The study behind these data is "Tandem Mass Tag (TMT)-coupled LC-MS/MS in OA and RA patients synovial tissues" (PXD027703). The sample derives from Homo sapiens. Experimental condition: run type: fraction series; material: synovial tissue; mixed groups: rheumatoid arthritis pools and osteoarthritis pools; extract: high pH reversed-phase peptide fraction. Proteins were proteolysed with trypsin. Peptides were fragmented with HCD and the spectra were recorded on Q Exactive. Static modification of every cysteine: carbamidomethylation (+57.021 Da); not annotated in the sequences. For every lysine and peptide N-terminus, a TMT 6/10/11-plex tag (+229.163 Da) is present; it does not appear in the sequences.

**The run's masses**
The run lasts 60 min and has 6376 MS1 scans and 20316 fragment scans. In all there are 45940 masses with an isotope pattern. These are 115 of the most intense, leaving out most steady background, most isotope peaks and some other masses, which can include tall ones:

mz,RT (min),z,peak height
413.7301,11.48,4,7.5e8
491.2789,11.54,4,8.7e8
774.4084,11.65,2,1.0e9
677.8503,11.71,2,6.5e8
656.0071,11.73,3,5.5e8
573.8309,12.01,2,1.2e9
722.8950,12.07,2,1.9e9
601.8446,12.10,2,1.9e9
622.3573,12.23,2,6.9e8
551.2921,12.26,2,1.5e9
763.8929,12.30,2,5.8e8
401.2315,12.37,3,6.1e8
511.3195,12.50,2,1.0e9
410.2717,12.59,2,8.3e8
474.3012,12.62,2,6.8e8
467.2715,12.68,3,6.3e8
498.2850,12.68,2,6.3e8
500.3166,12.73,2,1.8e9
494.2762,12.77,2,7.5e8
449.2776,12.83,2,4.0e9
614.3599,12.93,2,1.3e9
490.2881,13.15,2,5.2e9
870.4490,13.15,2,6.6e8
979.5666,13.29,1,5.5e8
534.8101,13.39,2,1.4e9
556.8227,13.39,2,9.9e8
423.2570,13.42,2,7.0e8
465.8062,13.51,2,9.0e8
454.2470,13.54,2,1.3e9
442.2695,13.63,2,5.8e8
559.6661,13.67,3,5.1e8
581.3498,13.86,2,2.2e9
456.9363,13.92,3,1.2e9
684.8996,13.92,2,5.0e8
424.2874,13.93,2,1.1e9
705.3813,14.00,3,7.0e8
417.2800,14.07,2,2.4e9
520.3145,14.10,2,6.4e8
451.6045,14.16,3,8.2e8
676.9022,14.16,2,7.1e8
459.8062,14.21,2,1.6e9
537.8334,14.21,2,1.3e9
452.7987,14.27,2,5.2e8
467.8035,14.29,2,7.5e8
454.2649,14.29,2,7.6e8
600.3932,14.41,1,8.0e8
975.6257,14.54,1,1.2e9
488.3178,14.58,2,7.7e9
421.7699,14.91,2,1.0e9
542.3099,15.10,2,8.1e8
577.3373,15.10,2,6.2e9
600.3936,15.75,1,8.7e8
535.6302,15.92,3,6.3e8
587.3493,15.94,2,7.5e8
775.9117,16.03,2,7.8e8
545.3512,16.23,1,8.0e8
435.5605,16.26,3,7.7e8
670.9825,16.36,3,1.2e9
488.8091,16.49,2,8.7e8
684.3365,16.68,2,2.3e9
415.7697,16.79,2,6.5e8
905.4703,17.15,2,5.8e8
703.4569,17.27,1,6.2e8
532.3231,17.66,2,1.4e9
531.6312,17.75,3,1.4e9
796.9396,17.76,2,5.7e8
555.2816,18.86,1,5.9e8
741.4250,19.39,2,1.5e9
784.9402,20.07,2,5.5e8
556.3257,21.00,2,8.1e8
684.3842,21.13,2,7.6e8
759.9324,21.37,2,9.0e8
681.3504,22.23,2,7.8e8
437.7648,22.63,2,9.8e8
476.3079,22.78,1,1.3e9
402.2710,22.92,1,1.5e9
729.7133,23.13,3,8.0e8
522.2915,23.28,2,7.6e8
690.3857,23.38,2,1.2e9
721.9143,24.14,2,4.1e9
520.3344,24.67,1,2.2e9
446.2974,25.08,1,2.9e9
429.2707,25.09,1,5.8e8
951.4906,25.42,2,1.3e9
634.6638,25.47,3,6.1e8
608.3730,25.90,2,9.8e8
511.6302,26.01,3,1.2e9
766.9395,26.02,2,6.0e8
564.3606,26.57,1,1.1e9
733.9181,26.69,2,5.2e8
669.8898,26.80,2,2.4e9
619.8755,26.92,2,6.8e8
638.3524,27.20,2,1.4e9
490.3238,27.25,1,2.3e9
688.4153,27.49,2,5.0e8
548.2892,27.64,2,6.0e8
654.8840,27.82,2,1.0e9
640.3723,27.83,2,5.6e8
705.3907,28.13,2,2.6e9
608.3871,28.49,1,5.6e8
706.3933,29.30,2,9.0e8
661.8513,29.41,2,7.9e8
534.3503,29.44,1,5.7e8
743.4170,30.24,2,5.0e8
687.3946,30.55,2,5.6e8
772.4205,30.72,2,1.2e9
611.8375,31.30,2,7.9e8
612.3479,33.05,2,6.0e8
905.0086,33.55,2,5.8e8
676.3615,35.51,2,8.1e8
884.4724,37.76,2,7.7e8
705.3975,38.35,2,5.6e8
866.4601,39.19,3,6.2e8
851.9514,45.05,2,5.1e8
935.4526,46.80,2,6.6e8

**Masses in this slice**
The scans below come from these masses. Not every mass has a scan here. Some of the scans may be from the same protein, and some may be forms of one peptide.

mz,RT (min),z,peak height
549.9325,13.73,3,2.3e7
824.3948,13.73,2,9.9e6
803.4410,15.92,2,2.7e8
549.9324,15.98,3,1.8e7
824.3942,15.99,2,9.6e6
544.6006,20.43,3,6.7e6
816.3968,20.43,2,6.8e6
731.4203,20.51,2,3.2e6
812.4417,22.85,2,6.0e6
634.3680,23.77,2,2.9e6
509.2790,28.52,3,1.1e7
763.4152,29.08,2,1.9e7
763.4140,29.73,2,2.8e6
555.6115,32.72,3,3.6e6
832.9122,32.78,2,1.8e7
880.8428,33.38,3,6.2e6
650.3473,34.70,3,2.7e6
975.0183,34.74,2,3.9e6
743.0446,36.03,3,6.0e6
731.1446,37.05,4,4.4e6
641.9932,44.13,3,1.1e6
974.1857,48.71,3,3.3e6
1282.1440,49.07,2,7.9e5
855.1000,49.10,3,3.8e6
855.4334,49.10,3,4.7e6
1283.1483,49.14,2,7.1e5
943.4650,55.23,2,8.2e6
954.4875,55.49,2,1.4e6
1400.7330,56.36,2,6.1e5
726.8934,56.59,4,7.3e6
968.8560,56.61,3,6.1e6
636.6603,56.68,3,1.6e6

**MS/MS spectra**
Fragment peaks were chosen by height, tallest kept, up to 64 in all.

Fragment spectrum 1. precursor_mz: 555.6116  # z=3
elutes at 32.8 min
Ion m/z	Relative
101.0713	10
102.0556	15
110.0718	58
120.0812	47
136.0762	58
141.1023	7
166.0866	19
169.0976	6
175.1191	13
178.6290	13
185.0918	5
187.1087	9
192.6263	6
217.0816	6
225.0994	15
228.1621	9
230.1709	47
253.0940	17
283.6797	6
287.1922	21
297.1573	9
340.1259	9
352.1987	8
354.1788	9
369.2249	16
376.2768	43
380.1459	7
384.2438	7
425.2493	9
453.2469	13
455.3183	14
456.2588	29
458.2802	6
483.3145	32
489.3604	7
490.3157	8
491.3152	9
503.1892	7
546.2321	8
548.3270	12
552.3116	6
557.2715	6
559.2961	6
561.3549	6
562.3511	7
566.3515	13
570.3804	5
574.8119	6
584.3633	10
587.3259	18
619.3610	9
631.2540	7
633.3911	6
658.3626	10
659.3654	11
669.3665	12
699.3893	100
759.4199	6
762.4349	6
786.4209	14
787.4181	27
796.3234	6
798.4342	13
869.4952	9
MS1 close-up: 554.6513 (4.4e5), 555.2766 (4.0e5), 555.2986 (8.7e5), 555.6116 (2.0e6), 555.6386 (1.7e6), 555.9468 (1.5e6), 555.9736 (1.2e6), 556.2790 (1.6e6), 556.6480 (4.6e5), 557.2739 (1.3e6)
Peptide: GPVTDVAYSHDGAF (prob. 99%)
From: WD repeat-containing protein 1 (WDR1, O75083)
Ion assignments: 110.07: imm(H) | 120.08: imm(F) | 136.08: imm(Y) | 166.09: y(1)+ | 217.08: int. TD | 225.10: int. SH | 230.17: cleaved tag | 253.09: int. HD | 287.19: b(1)+ | 340.13: int. SHD | 384.24: b(2)+ | 455.32: a(3)+ | 483.31: b(3)+ | 503.19: int. YSHD | 546.23: y(5)+ | 566.35: b(4)-H2O+ | 584.36: b(4)+ | 699.39: b(5)+ | 796.32: y(7)+ | 869.50: b(7)+

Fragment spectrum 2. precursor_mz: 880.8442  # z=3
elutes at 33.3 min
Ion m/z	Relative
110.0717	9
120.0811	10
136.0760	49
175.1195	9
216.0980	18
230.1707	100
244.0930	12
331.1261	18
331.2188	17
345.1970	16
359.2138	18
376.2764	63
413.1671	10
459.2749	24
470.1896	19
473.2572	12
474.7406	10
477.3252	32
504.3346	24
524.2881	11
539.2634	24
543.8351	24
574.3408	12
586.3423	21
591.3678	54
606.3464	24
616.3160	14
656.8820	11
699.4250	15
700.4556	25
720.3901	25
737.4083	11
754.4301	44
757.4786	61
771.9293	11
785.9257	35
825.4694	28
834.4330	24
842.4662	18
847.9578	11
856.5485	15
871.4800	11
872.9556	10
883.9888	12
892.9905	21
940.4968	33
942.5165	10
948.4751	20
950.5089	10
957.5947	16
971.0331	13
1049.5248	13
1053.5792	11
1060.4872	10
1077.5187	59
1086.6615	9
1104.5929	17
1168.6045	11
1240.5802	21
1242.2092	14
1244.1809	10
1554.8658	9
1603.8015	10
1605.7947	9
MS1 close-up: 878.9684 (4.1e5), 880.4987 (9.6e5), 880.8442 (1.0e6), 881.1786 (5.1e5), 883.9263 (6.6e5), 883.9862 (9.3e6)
Peptide: EAGELKPEEEITVGPVQK (prob. 99%)
From: Coatomer subunit beta (COPB1, P53618)
Ion assignments: 230.17: cleaved tag | 331.22: a(1)+ | 359.21: b(1)+ | 376.28: y(1)+ | 459.27: a(3)+ | 504.33: y(2)+ | 543.84: b(6)++ | 616.32: b(4)+ | 656.88: b(8)++ | 700.46: y(4)+ | 757.48: y(5)+ | 785.93: b(10)++ | 842.47: b(11)++ | 856.55: y(6)+ | 883.99: b(12)-H2O++ | 892.99: b(12)++ | 942.52: b(13)++ | 957.59: y(7)+ | 971.03: b(14)++ | 1086.66: b(6)+ | 1554.87: y(12)+

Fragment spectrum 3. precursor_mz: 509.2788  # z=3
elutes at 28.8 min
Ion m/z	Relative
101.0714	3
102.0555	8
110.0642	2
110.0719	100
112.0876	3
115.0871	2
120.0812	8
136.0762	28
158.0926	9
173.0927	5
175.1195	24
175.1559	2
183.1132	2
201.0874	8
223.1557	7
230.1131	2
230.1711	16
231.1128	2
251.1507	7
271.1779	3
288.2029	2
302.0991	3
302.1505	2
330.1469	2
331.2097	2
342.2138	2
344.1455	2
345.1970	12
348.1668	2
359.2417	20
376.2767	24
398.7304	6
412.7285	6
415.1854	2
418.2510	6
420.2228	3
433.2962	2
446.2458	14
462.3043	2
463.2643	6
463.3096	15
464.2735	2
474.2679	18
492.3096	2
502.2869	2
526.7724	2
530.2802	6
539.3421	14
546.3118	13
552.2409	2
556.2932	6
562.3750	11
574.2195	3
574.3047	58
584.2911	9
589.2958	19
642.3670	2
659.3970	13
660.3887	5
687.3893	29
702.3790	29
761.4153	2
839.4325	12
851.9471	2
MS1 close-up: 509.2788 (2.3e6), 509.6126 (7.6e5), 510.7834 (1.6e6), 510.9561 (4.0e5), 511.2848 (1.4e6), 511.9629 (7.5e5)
Peptide: DTQIHLDDALR (prob. 35%); DTQLHLDDALR (prob. 30%); DTQLHLDDAIR (prob. 30%)
Leucine and isoleucine cannot be told apart here.
From: Myosin-1 (MYH1, P12882) (or a close relative)
Ion assignments, assuming the first: 101.07: imm(Q) | 110.07: imm(H) | 112.09: imm(R-NH3) | 158.09: y(1)-NH3+ | 175.12: y(1)+ | 223.16: int. IH-CO | 230.11: int. TQ | 230.17: cleaved tag | 251.15: int. IH | 271.18: y(2)-NH3+ | 288.20: y(2)+ | 302.10: int. DDA | 342.21: y(3)-NH3+ | 344.15: int. LDD | 345.20: b(1)+ | 359.24: y(3)+ | 412.73: b(5)++ | 415.19: int. LDDA | 418.25: a(2)+ | 420.22: y(7)++ | 446.25: b(2)+ | 474.27: y(4)+ | 546.31: a(3)+ | 556.29: b(3)-H2O+ | 574.30: b(3)+ | 584.29: b(8)++ | 589.30: y(5)+ | 659.40: a(4)+ | 687.39: b(4)+ | 702.38: y(6)+ | 839.43: y(7)+

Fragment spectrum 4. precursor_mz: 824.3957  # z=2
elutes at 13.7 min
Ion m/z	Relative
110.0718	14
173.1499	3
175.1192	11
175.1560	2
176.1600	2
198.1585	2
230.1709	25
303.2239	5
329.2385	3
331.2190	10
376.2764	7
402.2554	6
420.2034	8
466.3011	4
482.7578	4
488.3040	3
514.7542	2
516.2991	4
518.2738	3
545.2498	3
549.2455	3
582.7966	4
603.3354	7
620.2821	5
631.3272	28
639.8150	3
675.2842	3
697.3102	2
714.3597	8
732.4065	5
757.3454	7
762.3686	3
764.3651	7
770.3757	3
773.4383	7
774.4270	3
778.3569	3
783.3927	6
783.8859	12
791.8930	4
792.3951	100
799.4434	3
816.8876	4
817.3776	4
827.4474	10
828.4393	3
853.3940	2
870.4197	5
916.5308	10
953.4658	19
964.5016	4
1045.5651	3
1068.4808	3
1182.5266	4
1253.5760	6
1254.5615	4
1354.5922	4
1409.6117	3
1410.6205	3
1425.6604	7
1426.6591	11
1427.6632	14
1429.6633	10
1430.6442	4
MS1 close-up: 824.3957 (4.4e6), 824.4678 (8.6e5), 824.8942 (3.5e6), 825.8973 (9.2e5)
Peptide: TANDM[Oxidation]IHAENMR (prob. 99%)
From: Moesin (MSN, P26038)
Ion assignments: 110.07: imm(H) | 175.12: y(1)+ | 230.17: cleaved tag | 303.22: a(1)+ | 331.22: b(1)+ | 402.26: b(2)+ | 420.20: y(3)+ | 488.30: a(3)+ | 514.75: b(7)++ | 516.30: b(3)+ | 549.25: y(4)+ | 620.28: y(5)+ | 631.33: b(4)+ | 714.36: b(5)-CH4SO+ | 757.35: y(6)+ | 778.36: b(5)+ | 792.40: precursor-CH4SO++ | 827.45: b(6)-CH4SO+ | 853.39: y(7)-NH3+ | 870.42: y(7)+ | 953.47: y(8)-CH4SO+ | 964.50: b(7)-CH4SO+ | 1182.53: y(10)-CH4SO+ | 1253.58: y(11)-CH4SO+

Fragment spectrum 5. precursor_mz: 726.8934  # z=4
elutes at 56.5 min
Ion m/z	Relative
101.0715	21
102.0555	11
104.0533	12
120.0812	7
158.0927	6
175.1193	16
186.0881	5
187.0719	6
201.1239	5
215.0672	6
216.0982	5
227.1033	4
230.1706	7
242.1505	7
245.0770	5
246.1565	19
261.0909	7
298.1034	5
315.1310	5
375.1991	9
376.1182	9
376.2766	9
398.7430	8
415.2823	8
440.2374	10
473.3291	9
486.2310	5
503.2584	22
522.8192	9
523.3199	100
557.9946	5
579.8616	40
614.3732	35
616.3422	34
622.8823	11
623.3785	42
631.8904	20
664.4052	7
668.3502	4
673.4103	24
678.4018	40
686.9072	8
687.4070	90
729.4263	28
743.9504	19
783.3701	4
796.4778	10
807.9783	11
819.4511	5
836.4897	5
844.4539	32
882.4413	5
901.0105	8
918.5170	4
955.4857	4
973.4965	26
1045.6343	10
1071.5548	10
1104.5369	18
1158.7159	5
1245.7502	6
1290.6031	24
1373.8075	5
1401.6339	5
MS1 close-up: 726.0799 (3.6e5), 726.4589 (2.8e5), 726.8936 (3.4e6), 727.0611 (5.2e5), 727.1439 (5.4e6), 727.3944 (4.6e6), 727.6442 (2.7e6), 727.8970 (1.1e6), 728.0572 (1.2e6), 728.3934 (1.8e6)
Peptide: KLETDISQIQGEMEDIIQEAR (prob. 99%)
From: Myosin-1 (MYH1, P12882)
Ion assignments: 101.07: imm(Q) | 102.06: imm(E) | 104.05: imm(M) | 158.09: y(1)-NH3+ | 175.12: y(1)+ | 186.09: int. QG | 187.07: int. GE | 201.12: int. IS | 216.10: int. SQ | 230.17: cleaved tag | 242.15: int. QI | 245.08: int. ED | 246.16: y(2)+ | 261.09: int. EM | 315.13: int. QGE | 375.20: y(3)+ | 376.12: int. MED | 415.28: b(3)++ | 486.23: y(4)-NH3+ | 503.26: y(4)+ | 523.32: b(5)++ | 579.86: b(6)++ | 614.37: b(7)-H2O++ | 616.34: y(5)+ | 623.38: b(7)++ | 678.40: b(8)-H2O++ | 687.41: b(8)++ | 729.43: y(6)+ | 743.95: b(9)++ | 807.98: b(10)++ | 836.49: b(11)++ | 844.45: y(7)+ | 901.01: b(12)++ | 955.49: y(8)-H2O+ | 973.50: y(8)+ | 1045.63: b(5)+ | 1104.54: y(9)+ | 1158.72: b(6)+ | 1245.75: b(7)+ | 1290.60: y(11)+ | 1373.81: b(8)+ | 1401.63: y(12)-NH3+
Likely co-fragmented peptide: LQQELDDLLVDLDHQR (3+), giving 440.24: y(3)+ | 668.35: y(5)+ | 882.44: y(7)+ | 1071.55: b(7)+

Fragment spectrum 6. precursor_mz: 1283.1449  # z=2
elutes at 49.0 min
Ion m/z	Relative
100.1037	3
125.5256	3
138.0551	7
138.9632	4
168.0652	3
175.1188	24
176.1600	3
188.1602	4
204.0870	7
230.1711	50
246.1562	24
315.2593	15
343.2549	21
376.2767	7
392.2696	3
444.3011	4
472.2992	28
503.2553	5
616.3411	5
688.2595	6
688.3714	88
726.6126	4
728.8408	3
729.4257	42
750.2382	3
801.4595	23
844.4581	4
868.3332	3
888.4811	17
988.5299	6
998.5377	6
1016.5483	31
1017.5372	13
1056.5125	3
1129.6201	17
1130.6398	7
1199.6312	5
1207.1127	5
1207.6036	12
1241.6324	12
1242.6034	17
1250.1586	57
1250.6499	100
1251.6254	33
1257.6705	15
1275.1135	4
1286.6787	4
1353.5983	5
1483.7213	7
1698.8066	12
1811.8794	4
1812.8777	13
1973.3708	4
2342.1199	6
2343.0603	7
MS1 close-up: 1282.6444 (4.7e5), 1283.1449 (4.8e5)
Peptide: LETDISQIQGEM[Oxidation]EDIIQEAR picked at isotope +2 (prob. 98%)
From: Myosin-1 (MYH1, P12882)
Ion assignments: 175.12: y(1)+ | 230.17: cleaved tag | 246.16: y(2)+ | 315.26: a(1)+ | 343.25: b(1)+ | 444.30: a(2)+ | 472.30: b(2)+ | 503.26: y(4)+ | 616.34: y(5)+ | 688.37: b(4)+ | 729.43: y(6)+ | 801.46: b(5)+ | 844.46: y(7)+ | 888.48: b(6)+ | 998.54: b(7)-H2O+ | 1016.55: b(7)+ | 1129.62: b(8)+ | 1242.60: y(11)-CH4SO+ | 1257.67: b(9)+

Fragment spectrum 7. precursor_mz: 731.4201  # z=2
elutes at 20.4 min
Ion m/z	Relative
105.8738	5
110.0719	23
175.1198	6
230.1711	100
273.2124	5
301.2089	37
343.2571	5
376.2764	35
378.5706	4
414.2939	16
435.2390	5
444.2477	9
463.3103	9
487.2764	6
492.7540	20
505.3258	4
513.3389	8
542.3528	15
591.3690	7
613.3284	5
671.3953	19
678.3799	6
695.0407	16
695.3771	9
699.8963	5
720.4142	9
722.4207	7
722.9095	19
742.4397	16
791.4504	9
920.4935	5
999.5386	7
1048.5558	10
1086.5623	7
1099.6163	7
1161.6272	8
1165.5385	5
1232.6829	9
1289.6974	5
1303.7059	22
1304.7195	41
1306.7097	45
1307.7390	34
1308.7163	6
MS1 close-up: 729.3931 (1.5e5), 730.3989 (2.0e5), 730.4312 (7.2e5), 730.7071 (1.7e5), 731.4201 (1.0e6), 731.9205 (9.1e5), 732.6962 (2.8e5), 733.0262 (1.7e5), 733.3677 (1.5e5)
Peptide: ALQEAEQSK (prob. 99%)
From: E3 ubiquitin-protein ligase TRIM47 (TRIM47, Q96LD4)
Ion assignments: 230.17: cleaved tag | 273.21: a(1)+ | 301.21: b(1)+ | 376.28: y(1)+ | 414.29: b(2)+ | 463.31: y(2)+ | 542.35: b(3)+ | 591.37: y(3)+ | 671.40: b(4)+ | 720.41: y(4)+ | 722.42: precursor-H2O++ | 722.91: precursor-NH3++ | 742.44: b(5)+ | 791.45: y(5)+ | 920.49: y(6)+ | 999.54: b(7)+ | 1048.56: y(7)+ | 1086.56: b(8)+ | 1161.63: y(8)+

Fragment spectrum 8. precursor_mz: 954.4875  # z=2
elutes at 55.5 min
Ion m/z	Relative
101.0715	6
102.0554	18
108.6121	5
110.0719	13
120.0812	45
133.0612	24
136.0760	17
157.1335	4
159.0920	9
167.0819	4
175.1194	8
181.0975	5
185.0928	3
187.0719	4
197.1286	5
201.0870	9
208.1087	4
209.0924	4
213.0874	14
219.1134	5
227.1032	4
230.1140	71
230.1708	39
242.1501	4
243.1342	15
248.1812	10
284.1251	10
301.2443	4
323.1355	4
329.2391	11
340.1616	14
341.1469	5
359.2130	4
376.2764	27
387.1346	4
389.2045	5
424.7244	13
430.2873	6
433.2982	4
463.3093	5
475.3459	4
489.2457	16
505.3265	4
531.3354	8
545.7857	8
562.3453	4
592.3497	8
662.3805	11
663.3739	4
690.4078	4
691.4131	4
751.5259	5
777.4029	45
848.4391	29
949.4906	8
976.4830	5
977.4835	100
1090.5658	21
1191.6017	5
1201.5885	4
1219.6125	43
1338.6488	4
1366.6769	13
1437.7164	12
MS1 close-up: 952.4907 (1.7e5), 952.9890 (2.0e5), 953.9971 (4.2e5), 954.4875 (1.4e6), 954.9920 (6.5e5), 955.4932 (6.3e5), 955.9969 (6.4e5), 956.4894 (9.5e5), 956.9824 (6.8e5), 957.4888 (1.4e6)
Peptide: VTTMDAELEFAIQPN (prob. 99%)
From: Moesin (MSN, P26038) (or a close relative)
Ion assignments: 101.07: imm(Q) | 102.06: imm(E) | 120.08: imm(F) | 133.06: y(1)+ | 187.07: int. DA | 201.09: int. AE | 213.09: y(2)-NH3+ | 219.11: int. FA | 230.11: y(2)+ | 230.17: cleaved tag | 242.15: int. IQ | 243.13: int. EL | 301.24: a(1)+ | 329.24: b(1)+ | 340.16: y(3)-H2O+ | 341.15: y(3)-NH3+ | 430.29: b(2)+ | 531.34: b(3)+ | 662.38: b(4)+ | 777.40: b(5)+ | 848.44: b(6)+ | 949.49: a(7)+ | 977.48: b(7)+ | 1090.57: b(8)+ | 1219.61: b(9)+ | 1366.68: b(10)+ | 1437.72: b(11)+

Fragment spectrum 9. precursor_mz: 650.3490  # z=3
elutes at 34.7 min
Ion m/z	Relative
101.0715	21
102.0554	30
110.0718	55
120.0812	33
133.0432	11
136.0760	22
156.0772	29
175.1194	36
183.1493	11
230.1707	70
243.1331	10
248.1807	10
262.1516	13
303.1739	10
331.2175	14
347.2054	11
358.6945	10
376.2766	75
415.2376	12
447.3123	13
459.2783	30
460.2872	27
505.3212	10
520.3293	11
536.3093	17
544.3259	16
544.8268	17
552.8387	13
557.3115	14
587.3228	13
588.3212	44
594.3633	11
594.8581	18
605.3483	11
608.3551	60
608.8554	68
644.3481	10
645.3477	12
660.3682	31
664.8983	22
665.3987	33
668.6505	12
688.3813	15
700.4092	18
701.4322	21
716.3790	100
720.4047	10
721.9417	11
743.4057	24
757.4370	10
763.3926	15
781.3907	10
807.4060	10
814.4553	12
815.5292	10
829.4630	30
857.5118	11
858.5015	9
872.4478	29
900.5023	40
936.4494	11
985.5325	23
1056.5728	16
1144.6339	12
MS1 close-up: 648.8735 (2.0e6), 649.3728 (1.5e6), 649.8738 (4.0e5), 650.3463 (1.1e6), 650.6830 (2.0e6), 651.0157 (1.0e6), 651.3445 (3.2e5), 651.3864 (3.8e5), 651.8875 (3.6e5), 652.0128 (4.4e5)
Peptide: TQEQLALEM[Oxidation]AELTAR (prob. 99%)
From: Moesin (MSN, P26038)
Ion assignments: 101.07: imm(Q) | 102.06: imm(E) | 175.12: y(1)+ | 230.17: cleaved tag | 331.22: b(1)+ | 347.21: y(3)+ | 459.28: b(2)+ | 460.29: y(4)+ | 588.32: b(3)+ | 644.35: precursor-H2O+++ | 660.37: y(6)+ | 688.38: a(4)+ | 716.38: b(4)+ | 743.41: y(7)-CH4SO+ | 807.41: y(7)+ | 829.46: b(5)+ | 872.45: y(8)-CH4SO+ | 900.50: b(6)+ | 936.45: y(8)+ | 985.53: y(9)-CH4SO+ | 1056.57: y(10)-CH4SO+

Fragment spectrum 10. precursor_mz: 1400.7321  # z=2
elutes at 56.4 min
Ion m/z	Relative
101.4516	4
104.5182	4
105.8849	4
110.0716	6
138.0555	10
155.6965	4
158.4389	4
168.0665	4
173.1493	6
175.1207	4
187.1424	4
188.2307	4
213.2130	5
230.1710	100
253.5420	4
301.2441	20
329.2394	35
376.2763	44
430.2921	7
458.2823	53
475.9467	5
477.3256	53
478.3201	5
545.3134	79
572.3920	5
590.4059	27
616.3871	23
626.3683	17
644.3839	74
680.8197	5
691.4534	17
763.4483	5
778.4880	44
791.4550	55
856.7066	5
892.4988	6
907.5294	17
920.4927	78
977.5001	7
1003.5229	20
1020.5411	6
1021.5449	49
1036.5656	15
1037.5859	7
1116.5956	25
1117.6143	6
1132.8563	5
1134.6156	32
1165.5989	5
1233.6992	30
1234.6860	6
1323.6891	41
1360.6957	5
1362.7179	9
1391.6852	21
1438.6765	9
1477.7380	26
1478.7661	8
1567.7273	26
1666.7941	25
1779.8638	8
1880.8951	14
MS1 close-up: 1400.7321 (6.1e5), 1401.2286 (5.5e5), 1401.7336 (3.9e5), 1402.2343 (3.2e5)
Peptide: VESVFETLVEDSAEEESTLTK (prob. 99%)
From: Hypoxia up-regulated protein 1 (HYOU1, Q9Y4L1)
Ion assignments: 230.17: cleaved tag | 301.24: a(1)+ | 329.24: b(1)+ | 376.28: y(1)+ | 430.29: a(2)+ | 458.28: b(2)+ | 477.33: y(2)+ | 545.31: b(3)+ | 572.39: y(3)-H2O+ | 590.41: y(3)+ | 616.39: a(4)+ | 626.37: b(4)-H2O+ | 644.38: b(4)+ | 691.45: y(4)+ | 778.49: y(5)+ | 791.46: b(5)+ | 892.50: a(6)+ | 907.53: y(6)+ | 920.49: b(6)+ | 1003.52: b(7)-H2O+ | 1021.54: b(7)+ | 1036.57: y(7)+ | 1116.60: b(8)-H2O+ | 1134.62: b(8)+ | 1165.60: y(8)+ | 1233.70: b(9)+ | 1323.69: y(10)+ | 1362.72: b(10)+ | 1477.74: b(11)+ | 1567.73: y(12)+ | 1666.79: y(13)+

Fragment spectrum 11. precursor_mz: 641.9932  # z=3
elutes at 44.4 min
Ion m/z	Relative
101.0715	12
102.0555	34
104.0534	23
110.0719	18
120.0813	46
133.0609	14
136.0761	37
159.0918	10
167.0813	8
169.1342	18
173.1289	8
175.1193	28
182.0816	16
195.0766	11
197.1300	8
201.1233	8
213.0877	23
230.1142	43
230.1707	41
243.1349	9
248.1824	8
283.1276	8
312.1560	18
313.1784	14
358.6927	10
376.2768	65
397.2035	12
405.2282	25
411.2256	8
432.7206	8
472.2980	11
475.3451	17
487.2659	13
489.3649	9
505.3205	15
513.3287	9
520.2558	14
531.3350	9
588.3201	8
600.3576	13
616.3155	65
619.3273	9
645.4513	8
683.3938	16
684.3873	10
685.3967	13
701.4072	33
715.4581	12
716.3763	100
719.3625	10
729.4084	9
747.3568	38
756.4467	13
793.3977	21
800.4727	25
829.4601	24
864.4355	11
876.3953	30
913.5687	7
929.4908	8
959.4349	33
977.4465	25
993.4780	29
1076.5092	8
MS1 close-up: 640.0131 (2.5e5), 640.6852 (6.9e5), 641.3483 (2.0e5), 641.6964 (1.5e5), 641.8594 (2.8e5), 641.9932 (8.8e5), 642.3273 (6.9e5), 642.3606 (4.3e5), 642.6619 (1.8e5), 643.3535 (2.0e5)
Relative to scan 8, the neutral mass is about 16.00 Da heavier. Shared peaks include scan 8's b(3)+, y(1)+ and y(2)+. Shifted by that mass: that scan's b(5)+ to 793.40, b(6)+ to 864.44, b(7)+ to 993.48.
Peptide: VTTM[Oxidation]DAELEFAIQPN (prob. 85%)
From: Moesin (MSN, P26038) (or a close relative)
Ion assignments: 101.07: imm(Q) | 102.06: imm(E) | 104.05: imm(M) | 120.08: imm(F) | 133.06: y(1)+ | 213.09: y(2)-NH3+ | 230.11: y(2)+ | 230.17: cleaved tag | 513.33: b(3)-H2O+ | 531.34: b(3)+ | 793.40: b(5)+ | 864.44: b(6)+ | 993.48: b(7)+

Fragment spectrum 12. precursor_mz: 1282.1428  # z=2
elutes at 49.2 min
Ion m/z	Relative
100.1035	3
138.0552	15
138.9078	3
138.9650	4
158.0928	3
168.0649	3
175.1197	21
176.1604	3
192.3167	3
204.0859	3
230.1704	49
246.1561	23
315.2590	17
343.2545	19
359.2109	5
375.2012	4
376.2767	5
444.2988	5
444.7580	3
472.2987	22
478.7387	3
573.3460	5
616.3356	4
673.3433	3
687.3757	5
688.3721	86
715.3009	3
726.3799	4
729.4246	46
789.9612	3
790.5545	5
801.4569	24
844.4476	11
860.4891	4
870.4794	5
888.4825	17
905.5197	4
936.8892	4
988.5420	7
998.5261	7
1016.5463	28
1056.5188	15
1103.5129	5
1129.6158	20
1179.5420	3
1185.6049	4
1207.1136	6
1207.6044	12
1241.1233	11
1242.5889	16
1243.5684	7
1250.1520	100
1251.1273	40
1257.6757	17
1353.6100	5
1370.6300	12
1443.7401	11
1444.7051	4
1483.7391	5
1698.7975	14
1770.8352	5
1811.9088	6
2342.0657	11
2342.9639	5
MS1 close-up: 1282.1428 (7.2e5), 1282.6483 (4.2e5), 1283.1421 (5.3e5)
Compared with scan 5, this peptide measures about 341.27 Da lighter. Recurring here: scan 5's y(1)+, y(2)+, y(3)+, y(5)+, y(6)+ and y(7)+.
Peptide: LETDISQIQGEM[Oxidation]EDIIQEAR (prob. 99%)
From: Myosin-1 (MYH1, P12882)
Ion assignments: 158.09: y(1)-NH3+ | 175.12: y(1)+ | 230.17: cleaved tag | 246.16: y(2)+ | 315.26: a(1)+ | 343.25: b(1)+ | 375.20: y(3)+ | 444.30: a(2)+ | 472.30: b(2)+ | 573.35: b(3)+ | 616.34: y(5)+ | 688.37: b(4)+ | 729.42: y(6)+ | 801.46: b(5)+ | 844.45: y(7)+ | 860.49: a(6)+ | 870.48: b(6)-H2O+ | 888.48: b(6)+ | 998.53: b(7)-H2O+ | 1016.55: b(7)+ | 1103.51: y(9)-NH3+ | 1129.62: b(8)+ | 1242.59: y(11)-CH4SO+ | 1257.68: b(9)+ | 1443.74: b(11)+ | 1483.74: y(13)-CH4SO+ | 1811.91: y(16)-CH4SO+

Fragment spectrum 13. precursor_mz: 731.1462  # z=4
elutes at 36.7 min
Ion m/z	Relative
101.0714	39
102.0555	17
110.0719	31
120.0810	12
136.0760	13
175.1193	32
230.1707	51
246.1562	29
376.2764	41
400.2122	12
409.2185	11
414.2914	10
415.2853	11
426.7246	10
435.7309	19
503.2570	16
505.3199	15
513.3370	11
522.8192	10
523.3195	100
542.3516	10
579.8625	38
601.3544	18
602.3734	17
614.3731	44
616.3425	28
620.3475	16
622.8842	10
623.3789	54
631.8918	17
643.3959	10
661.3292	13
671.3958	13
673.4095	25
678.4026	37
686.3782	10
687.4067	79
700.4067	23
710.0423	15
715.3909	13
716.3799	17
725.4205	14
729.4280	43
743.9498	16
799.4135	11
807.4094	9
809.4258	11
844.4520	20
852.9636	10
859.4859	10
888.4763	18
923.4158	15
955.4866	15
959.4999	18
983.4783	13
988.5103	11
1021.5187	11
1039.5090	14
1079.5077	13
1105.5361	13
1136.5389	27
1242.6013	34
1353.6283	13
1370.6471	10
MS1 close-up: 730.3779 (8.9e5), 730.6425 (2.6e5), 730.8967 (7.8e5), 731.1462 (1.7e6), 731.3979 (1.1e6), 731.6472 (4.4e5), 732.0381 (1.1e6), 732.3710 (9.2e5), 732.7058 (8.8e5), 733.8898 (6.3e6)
Peptide: KLETDISQIQGEM[Oxidation]EDIIQEAR picked at isotope +1 (prob. 98%)
From: Myosin-1 (MYH1, P12882)
Ion assignments: 101.07: imm(Q) | 102.06: imm(E) | 175.12: y(1)+ | 230.17: cleaved tag | 246.16: y(2)+ | 415.29: b(3)++ | 503.26: y(4)+ | 523.32: b(5)++ | 579.86: b(6)++ | 614.37: b(7)-H2O++ | 616.34: y(5)+ | 623.38: b(7)++ | 678.40: b(8)-H2O++ | 687.41: b(8)++ | 729.43: y(6)+ | 743.95: b(9)++ | 844.45: y(7)+ | 955.49: y(8)-H2O+ | 1242.60: y(11)-CH4SO+

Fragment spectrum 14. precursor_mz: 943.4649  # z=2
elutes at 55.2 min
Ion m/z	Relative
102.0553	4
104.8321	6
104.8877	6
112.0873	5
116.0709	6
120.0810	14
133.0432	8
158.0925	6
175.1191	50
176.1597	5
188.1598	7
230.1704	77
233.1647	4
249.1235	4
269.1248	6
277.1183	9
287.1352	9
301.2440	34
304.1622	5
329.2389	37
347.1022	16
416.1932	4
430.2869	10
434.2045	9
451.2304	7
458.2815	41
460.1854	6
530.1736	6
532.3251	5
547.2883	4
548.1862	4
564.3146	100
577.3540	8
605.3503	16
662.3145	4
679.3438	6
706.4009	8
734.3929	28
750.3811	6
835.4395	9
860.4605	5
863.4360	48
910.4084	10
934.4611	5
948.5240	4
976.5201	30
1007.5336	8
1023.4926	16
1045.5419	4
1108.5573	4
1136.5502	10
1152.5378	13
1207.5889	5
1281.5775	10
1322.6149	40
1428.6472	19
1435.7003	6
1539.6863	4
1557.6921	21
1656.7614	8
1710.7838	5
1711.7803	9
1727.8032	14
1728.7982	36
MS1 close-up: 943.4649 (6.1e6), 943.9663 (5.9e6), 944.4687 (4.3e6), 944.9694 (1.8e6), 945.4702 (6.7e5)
Peptide: VEFEELCADLFER (prob. 99%)
From: Hypoxia up-regulated protein 1 (HYOU1, Q9Y4L1)
Ion assignments: 102.06: imm(E) | 112.09: imm(R-NH3) | 120.08: imm(F) | 133.04: imm(C(cam)) | 158.09: y(1)-NH3+ | 175.12: y(1)+ | 230.17: cleaved tag | 249.12: int. EF-CO | 277.12: int. EF | 287.14: y(2)-NH3+ | 301.24: a(1)+ | 304.16: y(2)+ | 329.24: b(1)+ | 347.10: int. CAD | 430.29: a(2)+ | 434.20: y(3)-NH3+ | 451.23: y(3)+ | 458.28: b(2)+ | 460.19: int. LCAD | 547.29: y(4)-NH3+ | 564.31: y(4)+ | 577.35: a(3)+ | 605.35: b(3)+ | 662.31: y(5)-NH3+ | 679.34: y(5)+ | 706.40: a(4)+ | 734.39: b(4)+ | 750.38: y(6)+ | 835.44: a(5)+ | 863.44: b(5)+ | 910.41: y(7)+ | 934.46: precursor-H2O++ | 948.52: a(6)+ | 976.52: b(6)+ | 1023.49: y(8)+ | 1108.56: a(7)+ | 1136.55: b(7)+ | 1152.54: y(9)+ | 1207.59: b(8)+ | 1281.58: y(10)+ | 1322.61: b(9)+ | 1428.65: y(11)+ | 1435.70: b(10)+ | 1539.69: y(12)-H2O+ | 1557.69: y(12)+

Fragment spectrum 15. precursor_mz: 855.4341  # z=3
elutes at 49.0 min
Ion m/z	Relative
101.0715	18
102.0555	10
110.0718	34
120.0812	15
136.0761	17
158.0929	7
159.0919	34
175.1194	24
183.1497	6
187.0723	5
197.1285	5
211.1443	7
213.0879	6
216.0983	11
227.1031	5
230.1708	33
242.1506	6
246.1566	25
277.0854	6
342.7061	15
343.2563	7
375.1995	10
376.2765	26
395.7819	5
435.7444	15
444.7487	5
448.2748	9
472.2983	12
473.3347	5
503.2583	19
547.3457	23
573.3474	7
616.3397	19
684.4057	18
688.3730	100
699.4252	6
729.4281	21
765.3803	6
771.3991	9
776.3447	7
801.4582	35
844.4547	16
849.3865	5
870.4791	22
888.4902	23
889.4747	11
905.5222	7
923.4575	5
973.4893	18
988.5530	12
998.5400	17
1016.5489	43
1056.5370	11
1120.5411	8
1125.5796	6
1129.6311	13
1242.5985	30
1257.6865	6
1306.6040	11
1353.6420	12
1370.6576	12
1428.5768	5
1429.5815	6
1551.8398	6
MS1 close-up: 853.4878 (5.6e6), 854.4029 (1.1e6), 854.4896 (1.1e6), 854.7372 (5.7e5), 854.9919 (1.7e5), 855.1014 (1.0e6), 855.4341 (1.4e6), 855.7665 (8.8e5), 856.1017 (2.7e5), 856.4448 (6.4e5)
Peptide: LETDISQIQGEM[Oxidation]EDIIQEAR picked at isotope +1 (prob. 99%)
From: Myosin-1 (MYH1, P12882)
Ion assignments: 101.07: imm(Q) | 102.06: imm(E) | 158.09: y(1)-NH3+ | 175.12: y(1)+ | 187.07: int. GE | 216.10: int. SQ | 230.17: cleaved tag | 242.15: int. QI | 246.16: y(2)+ | 277.09: int. EM[Oxidation] | 343.26: b(1)+ | 375.20: y(3)+ | 472.30: b(2)+ | 503.26: y(4)+ | 573.35: b(3)+ | 616.34: y(5)+ | 688.37: b(4)+ | 729.43: y(6)+ | 801.46: b(5)+ | 844.45: y(7)+ | 870.48: b(6)-H2O+ | 888.49: b(6)+ | 973.49: y(8)+ | 988.55: a(7)+ | 998.54: b(7)-H2O+ | 1016.55: b(7)+ | 1056.54: y(9)-CH4SO+ | 1120.54: y(9)+ | 1129.63: b(8)+ | 1242.60: y(11)-CH4SO+ | 1257.69: b(9)+ | 1306.60: y(11)+ | 1370.66: y(12)-CH4SO+

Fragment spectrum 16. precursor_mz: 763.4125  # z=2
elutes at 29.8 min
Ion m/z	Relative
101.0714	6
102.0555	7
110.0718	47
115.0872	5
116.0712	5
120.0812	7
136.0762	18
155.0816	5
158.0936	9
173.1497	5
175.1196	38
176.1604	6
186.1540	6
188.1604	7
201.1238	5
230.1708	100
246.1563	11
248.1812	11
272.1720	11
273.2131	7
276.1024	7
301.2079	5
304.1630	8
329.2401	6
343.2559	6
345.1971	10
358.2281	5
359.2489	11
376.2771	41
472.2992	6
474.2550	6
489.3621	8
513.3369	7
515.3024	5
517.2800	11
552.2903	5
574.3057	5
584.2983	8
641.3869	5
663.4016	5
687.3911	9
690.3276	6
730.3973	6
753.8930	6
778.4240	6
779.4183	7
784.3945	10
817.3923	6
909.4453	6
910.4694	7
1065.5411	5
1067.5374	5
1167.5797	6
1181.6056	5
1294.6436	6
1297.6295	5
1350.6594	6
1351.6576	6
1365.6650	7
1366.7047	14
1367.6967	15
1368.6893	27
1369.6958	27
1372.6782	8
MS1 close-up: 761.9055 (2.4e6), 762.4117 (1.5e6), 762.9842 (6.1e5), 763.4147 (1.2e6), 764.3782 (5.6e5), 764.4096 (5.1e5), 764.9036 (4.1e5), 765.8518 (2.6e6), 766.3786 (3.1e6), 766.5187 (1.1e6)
Peptide: DTQIHLDDALR (prob. 30%); DTQLHLDDALR (prob. 30%); DTQLHLDDAIR (prob. 30%)
Leucine and isoleucine cannot be told apart here.
From: Myosin-1 (MYH1, P12882) (or a close relative)
Ion assignments, assuming the first: 101.07: imm(Q) | 110.07: imm(H) | 158.09: y(1)-NH3+ | 175.12: y(1)+ | 230.17: cleaved tag | 345.20: b(1)+ | 574.31: b(3)+ | 584.30: b(8)++ | 687.39: b(4)+ | 1167.58: b(8)+

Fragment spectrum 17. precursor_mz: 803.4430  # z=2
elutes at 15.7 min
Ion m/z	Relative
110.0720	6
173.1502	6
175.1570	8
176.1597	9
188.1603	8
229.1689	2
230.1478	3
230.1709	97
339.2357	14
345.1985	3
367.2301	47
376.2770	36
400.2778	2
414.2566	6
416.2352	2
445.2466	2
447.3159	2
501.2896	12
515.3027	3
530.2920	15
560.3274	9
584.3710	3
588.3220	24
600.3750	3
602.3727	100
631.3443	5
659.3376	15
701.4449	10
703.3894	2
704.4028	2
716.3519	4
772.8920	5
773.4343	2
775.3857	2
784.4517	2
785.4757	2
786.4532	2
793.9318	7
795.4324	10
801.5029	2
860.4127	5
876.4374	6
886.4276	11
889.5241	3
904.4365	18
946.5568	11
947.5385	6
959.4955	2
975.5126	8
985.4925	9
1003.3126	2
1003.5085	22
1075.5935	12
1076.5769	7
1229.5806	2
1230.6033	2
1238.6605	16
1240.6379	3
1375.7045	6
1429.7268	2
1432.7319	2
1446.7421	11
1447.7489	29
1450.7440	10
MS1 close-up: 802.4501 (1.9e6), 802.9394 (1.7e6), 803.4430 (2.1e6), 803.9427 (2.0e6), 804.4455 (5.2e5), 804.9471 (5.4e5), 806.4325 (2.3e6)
Peptide: unassigned

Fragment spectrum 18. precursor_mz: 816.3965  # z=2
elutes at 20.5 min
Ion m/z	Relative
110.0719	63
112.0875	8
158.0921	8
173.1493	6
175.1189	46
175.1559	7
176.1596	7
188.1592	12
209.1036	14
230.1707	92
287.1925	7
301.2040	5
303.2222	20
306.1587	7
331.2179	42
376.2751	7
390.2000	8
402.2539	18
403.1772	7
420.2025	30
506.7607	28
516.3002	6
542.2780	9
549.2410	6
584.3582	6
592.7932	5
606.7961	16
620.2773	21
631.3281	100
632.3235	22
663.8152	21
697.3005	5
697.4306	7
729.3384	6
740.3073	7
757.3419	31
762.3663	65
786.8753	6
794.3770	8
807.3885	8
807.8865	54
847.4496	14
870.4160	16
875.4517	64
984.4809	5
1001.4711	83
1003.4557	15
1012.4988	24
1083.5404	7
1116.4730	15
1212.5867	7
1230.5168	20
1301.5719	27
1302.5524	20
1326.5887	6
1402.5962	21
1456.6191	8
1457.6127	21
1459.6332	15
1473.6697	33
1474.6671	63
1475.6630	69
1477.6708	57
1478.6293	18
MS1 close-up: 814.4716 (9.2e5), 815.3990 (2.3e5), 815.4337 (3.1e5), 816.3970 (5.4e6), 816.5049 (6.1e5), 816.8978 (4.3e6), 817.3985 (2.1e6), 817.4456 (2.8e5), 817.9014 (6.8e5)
Compared with scan 4, this peptide measures about 16.00 Da lighter. Shared peaks include that scan's b(3)+, b(4)+, y(1)+, y(3)+, y(4)+, y(5)+, y(6)+ and y(7)+. Moved by the same mass, divided by the ion's charge: that scan's b(5)+ to 762.37, b(7)++ to 506.76.
Peptide: TANDMIHAENMR (prob. 99%)
From: Moesin (MSN, P26038)
Ion assignments: 110.07: imm(H) | 112.09: imm(R-NH3) | 158.09: y(1)-NH3+ | 175.12: y(1)+ | 209.10: int. HA | 230.17: cleaved tag | 303.22: a(1)+ | 306.16: y(2)+ | 331.22: b(1)+ | 402.25: b(2)+ | 403.18: y(3)-NH3+ | 420.20: y(3)+ | 506.76: b(7)++ | 516.30: b(3)+ | 542.28: b(8)++ | 549.24: y(4)+ | 606.80: b(9)++ | 620.28: y(5)+ | 631.33: b(4)+ | 663.82: b(10)++ | 729.34: b(11)++ | 740.31: y(6)-NH3+ | 757.34: y(6)+ | 762.37: b(5)+ | 807.39: precursor-H2O++ | 807.89: precursor-NH3++ | 847.45: a(6)+ | 870.42: y(7)+ | 875.45: b(6)+ | 1001.47: y(8)+ | 1012.50: b(7)+ | 1083.54: b(8)+ | 1116.47: y(9)+ | 1212.59: b(9)+ | 1230.52: y(10)+ | 1301.57: y(11)+

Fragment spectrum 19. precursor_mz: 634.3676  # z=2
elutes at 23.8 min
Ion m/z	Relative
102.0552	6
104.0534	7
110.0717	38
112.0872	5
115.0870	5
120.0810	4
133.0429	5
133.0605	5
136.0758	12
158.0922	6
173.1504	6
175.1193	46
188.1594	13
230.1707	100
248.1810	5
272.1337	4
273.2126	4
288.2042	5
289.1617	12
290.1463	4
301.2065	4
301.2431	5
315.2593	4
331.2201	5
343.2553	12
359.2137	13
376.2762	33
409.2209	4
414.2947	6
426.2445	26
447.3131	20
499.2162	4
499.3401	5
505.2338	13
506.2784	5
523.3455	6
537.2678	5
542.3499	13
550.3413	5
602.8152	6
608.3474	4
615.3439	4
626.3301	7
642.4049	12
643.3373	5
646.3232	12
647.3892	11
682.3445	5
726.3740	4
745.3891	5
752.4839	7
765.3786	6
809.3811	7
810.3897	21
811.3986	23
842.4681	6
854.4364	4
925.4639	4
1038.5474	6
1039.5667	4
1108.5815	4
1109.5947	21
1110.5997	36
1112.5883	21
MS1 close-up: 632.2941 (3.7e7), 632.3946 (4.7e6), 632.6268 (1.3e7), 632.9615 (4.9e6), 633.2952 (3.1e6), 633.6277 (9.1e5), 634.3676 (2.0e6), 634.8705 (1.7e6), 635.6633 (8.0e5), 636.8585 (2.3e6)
Peptide: LAGAPLPEDR (prob. 99%)
From: Steryl-sulfatase (STS, P08842)
Ion assignments: 102.06: imm(E) | 112.09: imm(R-NH3) | 158.09: y(1)-NH3+ | 175.12: y(1)+ | 230.17: cleaved tag | 272.13: y(2)-H2O+ | 290.15: y(2)+ | 315.26: a(1)+ | 343.26: b(1)+ | 414.29: b(2)+ | 499.22: y(4)-NH3+ | 542.35: b(4)+ | 726.37: y(6)+ | 752.48: b(6)+ | 854.44: y(8)+ | 925.46: y(9)+

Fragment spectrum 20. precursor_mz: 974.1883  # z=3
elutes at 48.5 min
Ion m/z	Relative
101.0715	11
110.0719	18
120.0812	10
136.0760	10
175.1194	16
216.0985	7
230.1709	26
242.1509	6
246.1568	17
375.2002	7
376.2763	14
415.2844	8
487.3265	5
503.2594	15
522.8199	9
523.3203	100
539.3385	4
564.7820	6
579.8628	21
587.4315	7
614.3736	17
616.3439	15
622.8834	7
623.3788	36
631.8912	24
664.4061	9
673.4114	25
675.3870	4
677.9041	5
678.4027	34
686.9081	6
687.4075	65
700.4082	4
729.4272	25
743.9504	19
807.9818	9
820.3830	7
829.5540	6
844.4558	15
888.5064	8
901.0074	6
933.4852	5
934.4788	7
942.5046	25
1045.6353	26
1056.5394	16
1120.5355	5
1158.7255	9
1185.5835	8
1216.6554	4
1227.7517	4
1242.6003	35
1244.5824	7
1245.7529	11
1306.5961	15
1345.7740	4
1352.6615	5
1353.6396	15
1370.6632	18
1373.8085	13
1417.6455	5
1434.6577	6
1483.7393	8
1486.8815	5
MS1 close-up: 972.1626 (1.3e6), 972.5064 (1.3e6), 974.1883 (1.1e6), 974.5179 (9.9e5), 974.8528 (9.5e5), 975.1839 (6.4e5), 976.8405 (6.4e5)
Compared with scan 5, the neutral mass is about 16.00 Da heavier. Shared peaks include that scan's b(12)++, y(1)+, y(2)+, y(3)+, y(4)+, y(5)+, y(6)+ and y(7)+. Moved by the same mass: that scan's y(9)+ to 1120.54, y(11)+ to 1306.60.
Peptide: KLETDISQIQGEM[Oxidation]EDIIQEAR (prob. 99%)
From: Myosin-1 (MYH1, P12882)
Ion assignments: 101.07: imm(Q) | 175.12: y(1)+ | 216.10: int. SQ | 230.17: cleaved tag | 242.15: int. QI | 246.16: y(2)+ | 375.20: y(3)+ | 415.28: b(3)++ | 503.26: y(4)+ | 523.32: b(5)++ | 579.86: b(6)++ | 587.43: b(1)+ | 614.37: b(7)-H2O++ | 616.34: y(5)+ | 623.38: b(7)++ | 678.40: b(8)-H2O++ | 687.41: b(8)++ | 729.43: y(6)+ | 743.95: b(9)++ | 807.98: b(10)++ | 829.55: b(3)+ | 844.46: y(7)+ | 901.01: b(12)++ | 1045.64: b(5)+ | 1056.54: y(9)-CH4SO+ | 1120.54: y(9)+ | 1158.73: b(6)+ | 1185.58: y(10)-CH4SO+ | 1242.60: y(11)-CH4SO+ | 1245.75: b(7)+ | 1306.60: y(11)+ | 1370.66: y(12)-CH4SO+ | 1373.81: b(8)+ | 1434.66: y(12)+ | 1483.74: y(13)-CH4SO+ | 1486.88: b(9)+

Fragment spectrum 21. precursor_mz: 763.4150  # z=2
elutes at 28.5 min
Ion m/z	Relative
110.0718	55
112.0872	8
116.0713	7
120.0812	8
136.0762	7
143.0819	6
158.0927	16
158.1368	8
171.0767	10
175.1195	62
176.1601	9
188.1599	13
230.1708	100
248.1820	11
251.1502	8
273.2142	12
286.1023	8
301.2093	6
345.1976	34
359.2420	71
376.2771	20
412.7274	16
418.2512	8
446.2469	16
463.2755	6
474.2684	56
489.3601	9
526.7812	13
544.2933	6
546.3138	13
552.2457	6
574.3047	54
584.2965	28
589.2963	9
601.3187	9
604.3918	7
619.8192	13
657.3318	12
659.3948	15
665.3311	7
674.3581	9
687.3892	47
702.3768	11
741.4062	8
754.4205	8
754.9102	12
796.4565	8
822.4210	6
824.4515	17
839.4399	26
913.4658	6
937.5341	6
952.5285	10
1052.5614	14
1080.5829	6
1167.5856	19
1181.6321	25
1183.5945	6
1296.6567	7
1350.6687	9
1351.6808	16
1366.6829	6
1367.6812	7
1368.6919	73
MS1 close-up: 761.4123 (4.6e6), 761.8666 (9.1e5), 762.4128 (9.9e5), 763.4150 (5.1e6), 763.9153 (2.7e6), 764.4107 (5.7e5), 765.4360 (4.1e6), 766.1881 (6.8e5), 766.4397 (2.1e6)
Peptide: DTQIHLDDALR (prob. 35%); DTQLHLDDALR (prob. 30%); DTQLHLDDAIR (prob. 30%)
Leucine and isoleucine cannot be told apart here.
From: Myosin-1 (MYH1, P12882) (or a close relative)
Ion assignments, assuming the first: 110.07: imm(H) | 112.09: imm(R-NH3) | 158.09: y(1)-NH3+ | 175.12: y(1)+ | 230.17: cleaved tag | 251.15: int. IH | 345.20: b(1)+ | 359.24: y(3)+ | 412.73: b(5)++ | 418.25: a(2)+ | 446.25: b(2)+ | 474.27: y(4)+ | 526.78: b(7)++ | 546.31: a(3)+ | 574.30: b(3)+ | 584.30: b(8)++ | 589.30: y(5)+ | 619.82: b(9)++ | 659.39: a(4)+ | 687.39: b(4)+ | 702.38: y(6)+ | 796.46: a(5)+ | 822.42: y(7)-NH3+ | 824.45: b(5)+ | 839.44: y(7)+ | 937.53: b(6)+ | 952.53: y(8)+ | 1052.56: b(7)+ | 1080.58: y(9)+ | 1167.59: b(8)+ | 1181.63: y(10)+

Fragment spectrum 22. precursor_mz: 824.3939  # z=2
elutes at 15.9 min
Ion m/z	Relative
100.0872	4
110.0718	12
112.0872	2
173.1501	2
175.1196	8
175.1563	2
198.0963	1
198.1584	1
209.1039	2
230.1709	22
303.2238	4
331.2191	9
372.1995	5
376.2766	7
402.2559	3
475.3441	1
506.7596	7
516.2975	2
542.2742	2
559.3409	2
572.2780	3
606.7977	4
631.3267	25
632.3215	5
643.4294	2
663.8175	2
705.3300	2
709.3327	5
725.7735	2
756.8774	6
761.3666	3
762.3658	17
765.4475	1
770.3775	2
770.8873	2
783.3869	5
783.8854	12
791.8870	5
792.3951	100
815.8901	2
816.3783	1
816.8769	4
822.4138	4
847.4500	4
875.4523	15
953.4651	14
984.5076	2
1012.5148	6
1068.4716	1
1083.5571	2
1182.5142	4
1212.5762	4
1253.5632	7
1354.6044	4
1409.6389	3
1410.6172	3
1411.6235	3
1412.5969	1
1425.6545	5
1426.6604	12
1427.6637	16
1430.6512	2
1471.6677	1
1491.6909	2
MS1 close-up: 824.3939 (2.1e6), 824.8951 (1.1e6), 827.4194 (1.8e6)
The same precursor as scan 4, but 2 min later. A modification may sit on another residue here, which would move the fragments between the two sites. Recurring here: scan 4's b(1)+, b(2)+, b(3)+, b(4)+ and y(1)+.
Peptide: TANDMIHAENM[Oxidation]R (prob. 99%)
From: Moesin (MSN, P26038)
Ion assignments: 110.07: imm(H) | 112.09: imm(R-NH3) | 175.12: y(1)+ | 230.17: cleaved tag | 303.22: a(1)+ | 331.22: b(1)+ | 372.20: y(3)-CH4SO+ | 402.26: b(2)+ | 506.76: b(7)++ | 516.30: b(3)+ | 542.27: b(8)++ | 572.28: y(5)-CH4SO+ | 606.80: b(9)++ | 631.33: b(4)+ | 663.82: b(10)++ | 762.37: b(5)+ | 792.40: precursor-CH4SO++ | 815.89: precursor-NH3++ | 875.45: b(6)+ | 953.47: y(8)-CH4SO+ | 1012.51: b(7)+ | 1083.56: b(8)+ | 1212.58: b(9)+

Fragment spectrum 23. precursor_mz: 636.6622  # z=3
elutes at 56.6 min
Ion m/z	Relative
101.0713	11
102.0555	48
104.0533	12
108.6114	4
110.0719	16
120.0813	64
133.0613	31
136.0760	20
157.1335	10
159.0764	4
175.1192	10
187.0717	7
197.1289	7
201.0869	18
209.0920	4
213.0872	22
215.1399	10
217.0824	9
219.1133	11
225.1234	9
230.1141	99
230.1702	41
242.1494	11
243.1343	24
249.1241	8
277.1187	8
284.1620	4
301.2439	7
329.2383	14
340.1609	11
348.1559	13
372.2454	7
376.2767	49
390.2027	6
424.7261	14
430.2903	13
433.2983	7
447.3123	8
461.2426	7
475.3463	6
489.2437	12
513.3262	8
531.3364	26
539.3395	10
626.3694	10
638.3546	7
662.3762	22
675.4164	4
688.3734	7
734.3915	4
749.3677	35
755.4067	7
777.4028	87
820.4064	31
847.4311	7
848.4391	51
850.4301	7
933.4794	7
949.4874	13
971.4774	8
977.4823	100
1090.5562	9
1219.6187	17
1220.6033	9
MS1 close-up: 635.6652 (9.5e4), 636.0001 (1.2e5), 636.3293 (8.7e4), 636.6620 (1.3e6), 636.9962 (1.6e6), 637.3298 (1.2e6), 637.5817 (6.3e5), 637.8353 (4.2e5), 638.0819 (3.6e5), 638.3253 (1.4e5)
Same neutral mass as scan 8, in a different charge state. Shared peaks include that scan's b(4)+, b(5)+, b(6)+, b(7)+, b(8)+, b(9)+, y(1)+ and y(2)+.
Peptide: VTTMDAELEFAIQPN (prob. 99%)
From: Moesin (MSN, P26038) (or a close relative)
Ion assignments: 101.07: imm(Q) | 102.06: imm(E) | 104.05: imm(M) | 120.08: imm(F) | 133.06: y(1)+ | 159.08: int. DA-CO | 187.07: int. DA | 201.09: int. AE | 213.09: y(2)-NH3+ | 215.14: int. EL-CO | 219.11: int. FA | 225.12: int. EL-H2O | 230.11: y(2)+ | 230.17: cleaved tag | 242.15: int. IQ | 243.13: int. EL | 249.12: int. EF-CO | 277.12: int. EF | 301.24: a(1)+ | 329.24: b(1)+ | 340.16: y(3)-H2O+ | 348.16: int. EFA | 390.20: int. LEF | 430.29: b(2)+ | 461.24: int. LEFA | 513.33: b(3)-H2O+ | 531.34: b(3)+ | 662.38: b(4)+ | 777.40: b(5)+ | 848.44: b(6)+ | 949.49: a(7)+ | 977.48: b(7)+ | 1090.56: b(8)+ | 1219.62: b(9)+

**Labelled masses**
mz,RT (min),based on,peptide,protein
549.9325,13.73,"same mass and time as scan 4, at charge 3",TANDM[Oxidation]IHAENMR,MSN
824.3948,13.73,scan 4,TANDM[Oxidation]IHAENMR,MSN
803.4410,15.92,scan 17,no label,-
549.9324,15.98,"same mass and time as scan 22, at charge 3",TANDMIHAENM[Oxidation]R,MSN
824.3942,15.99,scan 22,TANDMIHAENM[Oxidation]R,MSN
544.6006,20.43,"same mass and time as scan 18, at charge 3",TANDMIHAENMR,MSN
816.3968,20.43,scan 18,TANDMIHAENMR,MSN
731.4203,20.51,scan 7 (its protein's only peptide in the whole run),ALQEAEQSK,TRIM47 (rests on one peptide)
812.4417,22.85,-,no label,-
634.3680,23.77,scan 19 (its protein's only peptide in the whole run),LAGAPLPEDR,STS (rests on one peptide)
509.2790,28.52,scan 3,DTQIHLDDALR (I or L uncertain),MYH1 (or a close relative)
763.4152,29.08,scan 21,DTQIHLDDALR (I or L uncertain),MYH1 (or a close relative)
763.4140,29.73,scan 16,DTQIHLDDALR (I or L uncertain),MYH1 (or a close relative)
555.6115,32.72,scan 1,GPVTDVAYSHDGAF,WDR1
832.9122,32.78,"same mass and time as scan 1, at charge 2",GPVTDVAYSHDGAF,WDR1
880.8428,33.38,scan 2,EAGELKPEEEITVGPVQK,COPB1
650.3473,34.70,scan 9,TQEQLALEM[Oxidation]AELTAR,MSN
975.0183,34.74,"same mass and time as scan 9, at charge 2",TQEQLALEM[Oxidation]AELTAR,MSN
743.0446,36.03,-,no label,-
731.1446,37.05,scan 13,KLETDISQIQGEM[Oxidation]EDIIQEAR picked at isotope +1,MYH1
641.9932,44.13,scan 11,VTTM[Oxidation]DAELEFAIQPN,MSN (or a close relative)
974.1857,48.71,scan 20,KLETDISQIQGEM[Oxidation]EDIIQEAR,MYH1
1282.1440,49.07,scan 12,LETDISQIQGEM[Oxidation]EDIIQEAR,MYH1
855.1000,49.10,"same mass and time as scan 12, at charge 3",LETDISQIQGEM[Oxidation]EDIIQEAR,MYH1
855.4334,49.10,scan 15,LETDISQIQGEM[Oxidation]EDIIQEAR picked at isotope +1,MYH1
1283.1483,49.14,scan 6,LETDISQIQGEM[Oxidation]EDIIQEAR picked at isotope +2,MYH1
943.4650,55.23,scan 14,VEFEELCADLFER,HYOU1
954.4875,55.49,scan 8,VTTMDAELEFAIQPN,MSN (or a close relative)
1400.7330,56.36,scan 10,VESVFETLVEDSAEEESTLTK,HYOU1
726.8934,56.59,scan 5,KLETDISQIQGEMEDIIQEAR,MYH1
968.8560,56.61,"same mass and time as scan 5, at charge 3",KLETDISQIQGEMEDIIQEAR,MYH1
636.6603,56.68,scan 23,VTTMDAELEFAIQPN,MSN (or a close relative)

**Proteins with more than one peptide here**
- Scans 3, 5, 6, 12, 13, 15, 16, 20 and 21: 3 peptides of Myosin-1 (MYH1, P12882). These scans cover residues 1656-1666 and 1733-1753 of its 1939 residues. 1 of the peptides could also come from a close relative.
- Scans 4, 8, 9, 11, 18, 22 and 23: 3 peptides of Moesin (MSN, P26038). These scans cover residues 9-23, 413-427 and 539-550 of its 577 residues. 1 of the peptides could also come from a close relative.
- Scans 10 and 14: 2 peptides of Hypoxia up-regulated protein 1 (HYOU1, Q9Y4L1). These scans cover residues 346-358 and 556-576 of its 999 residues.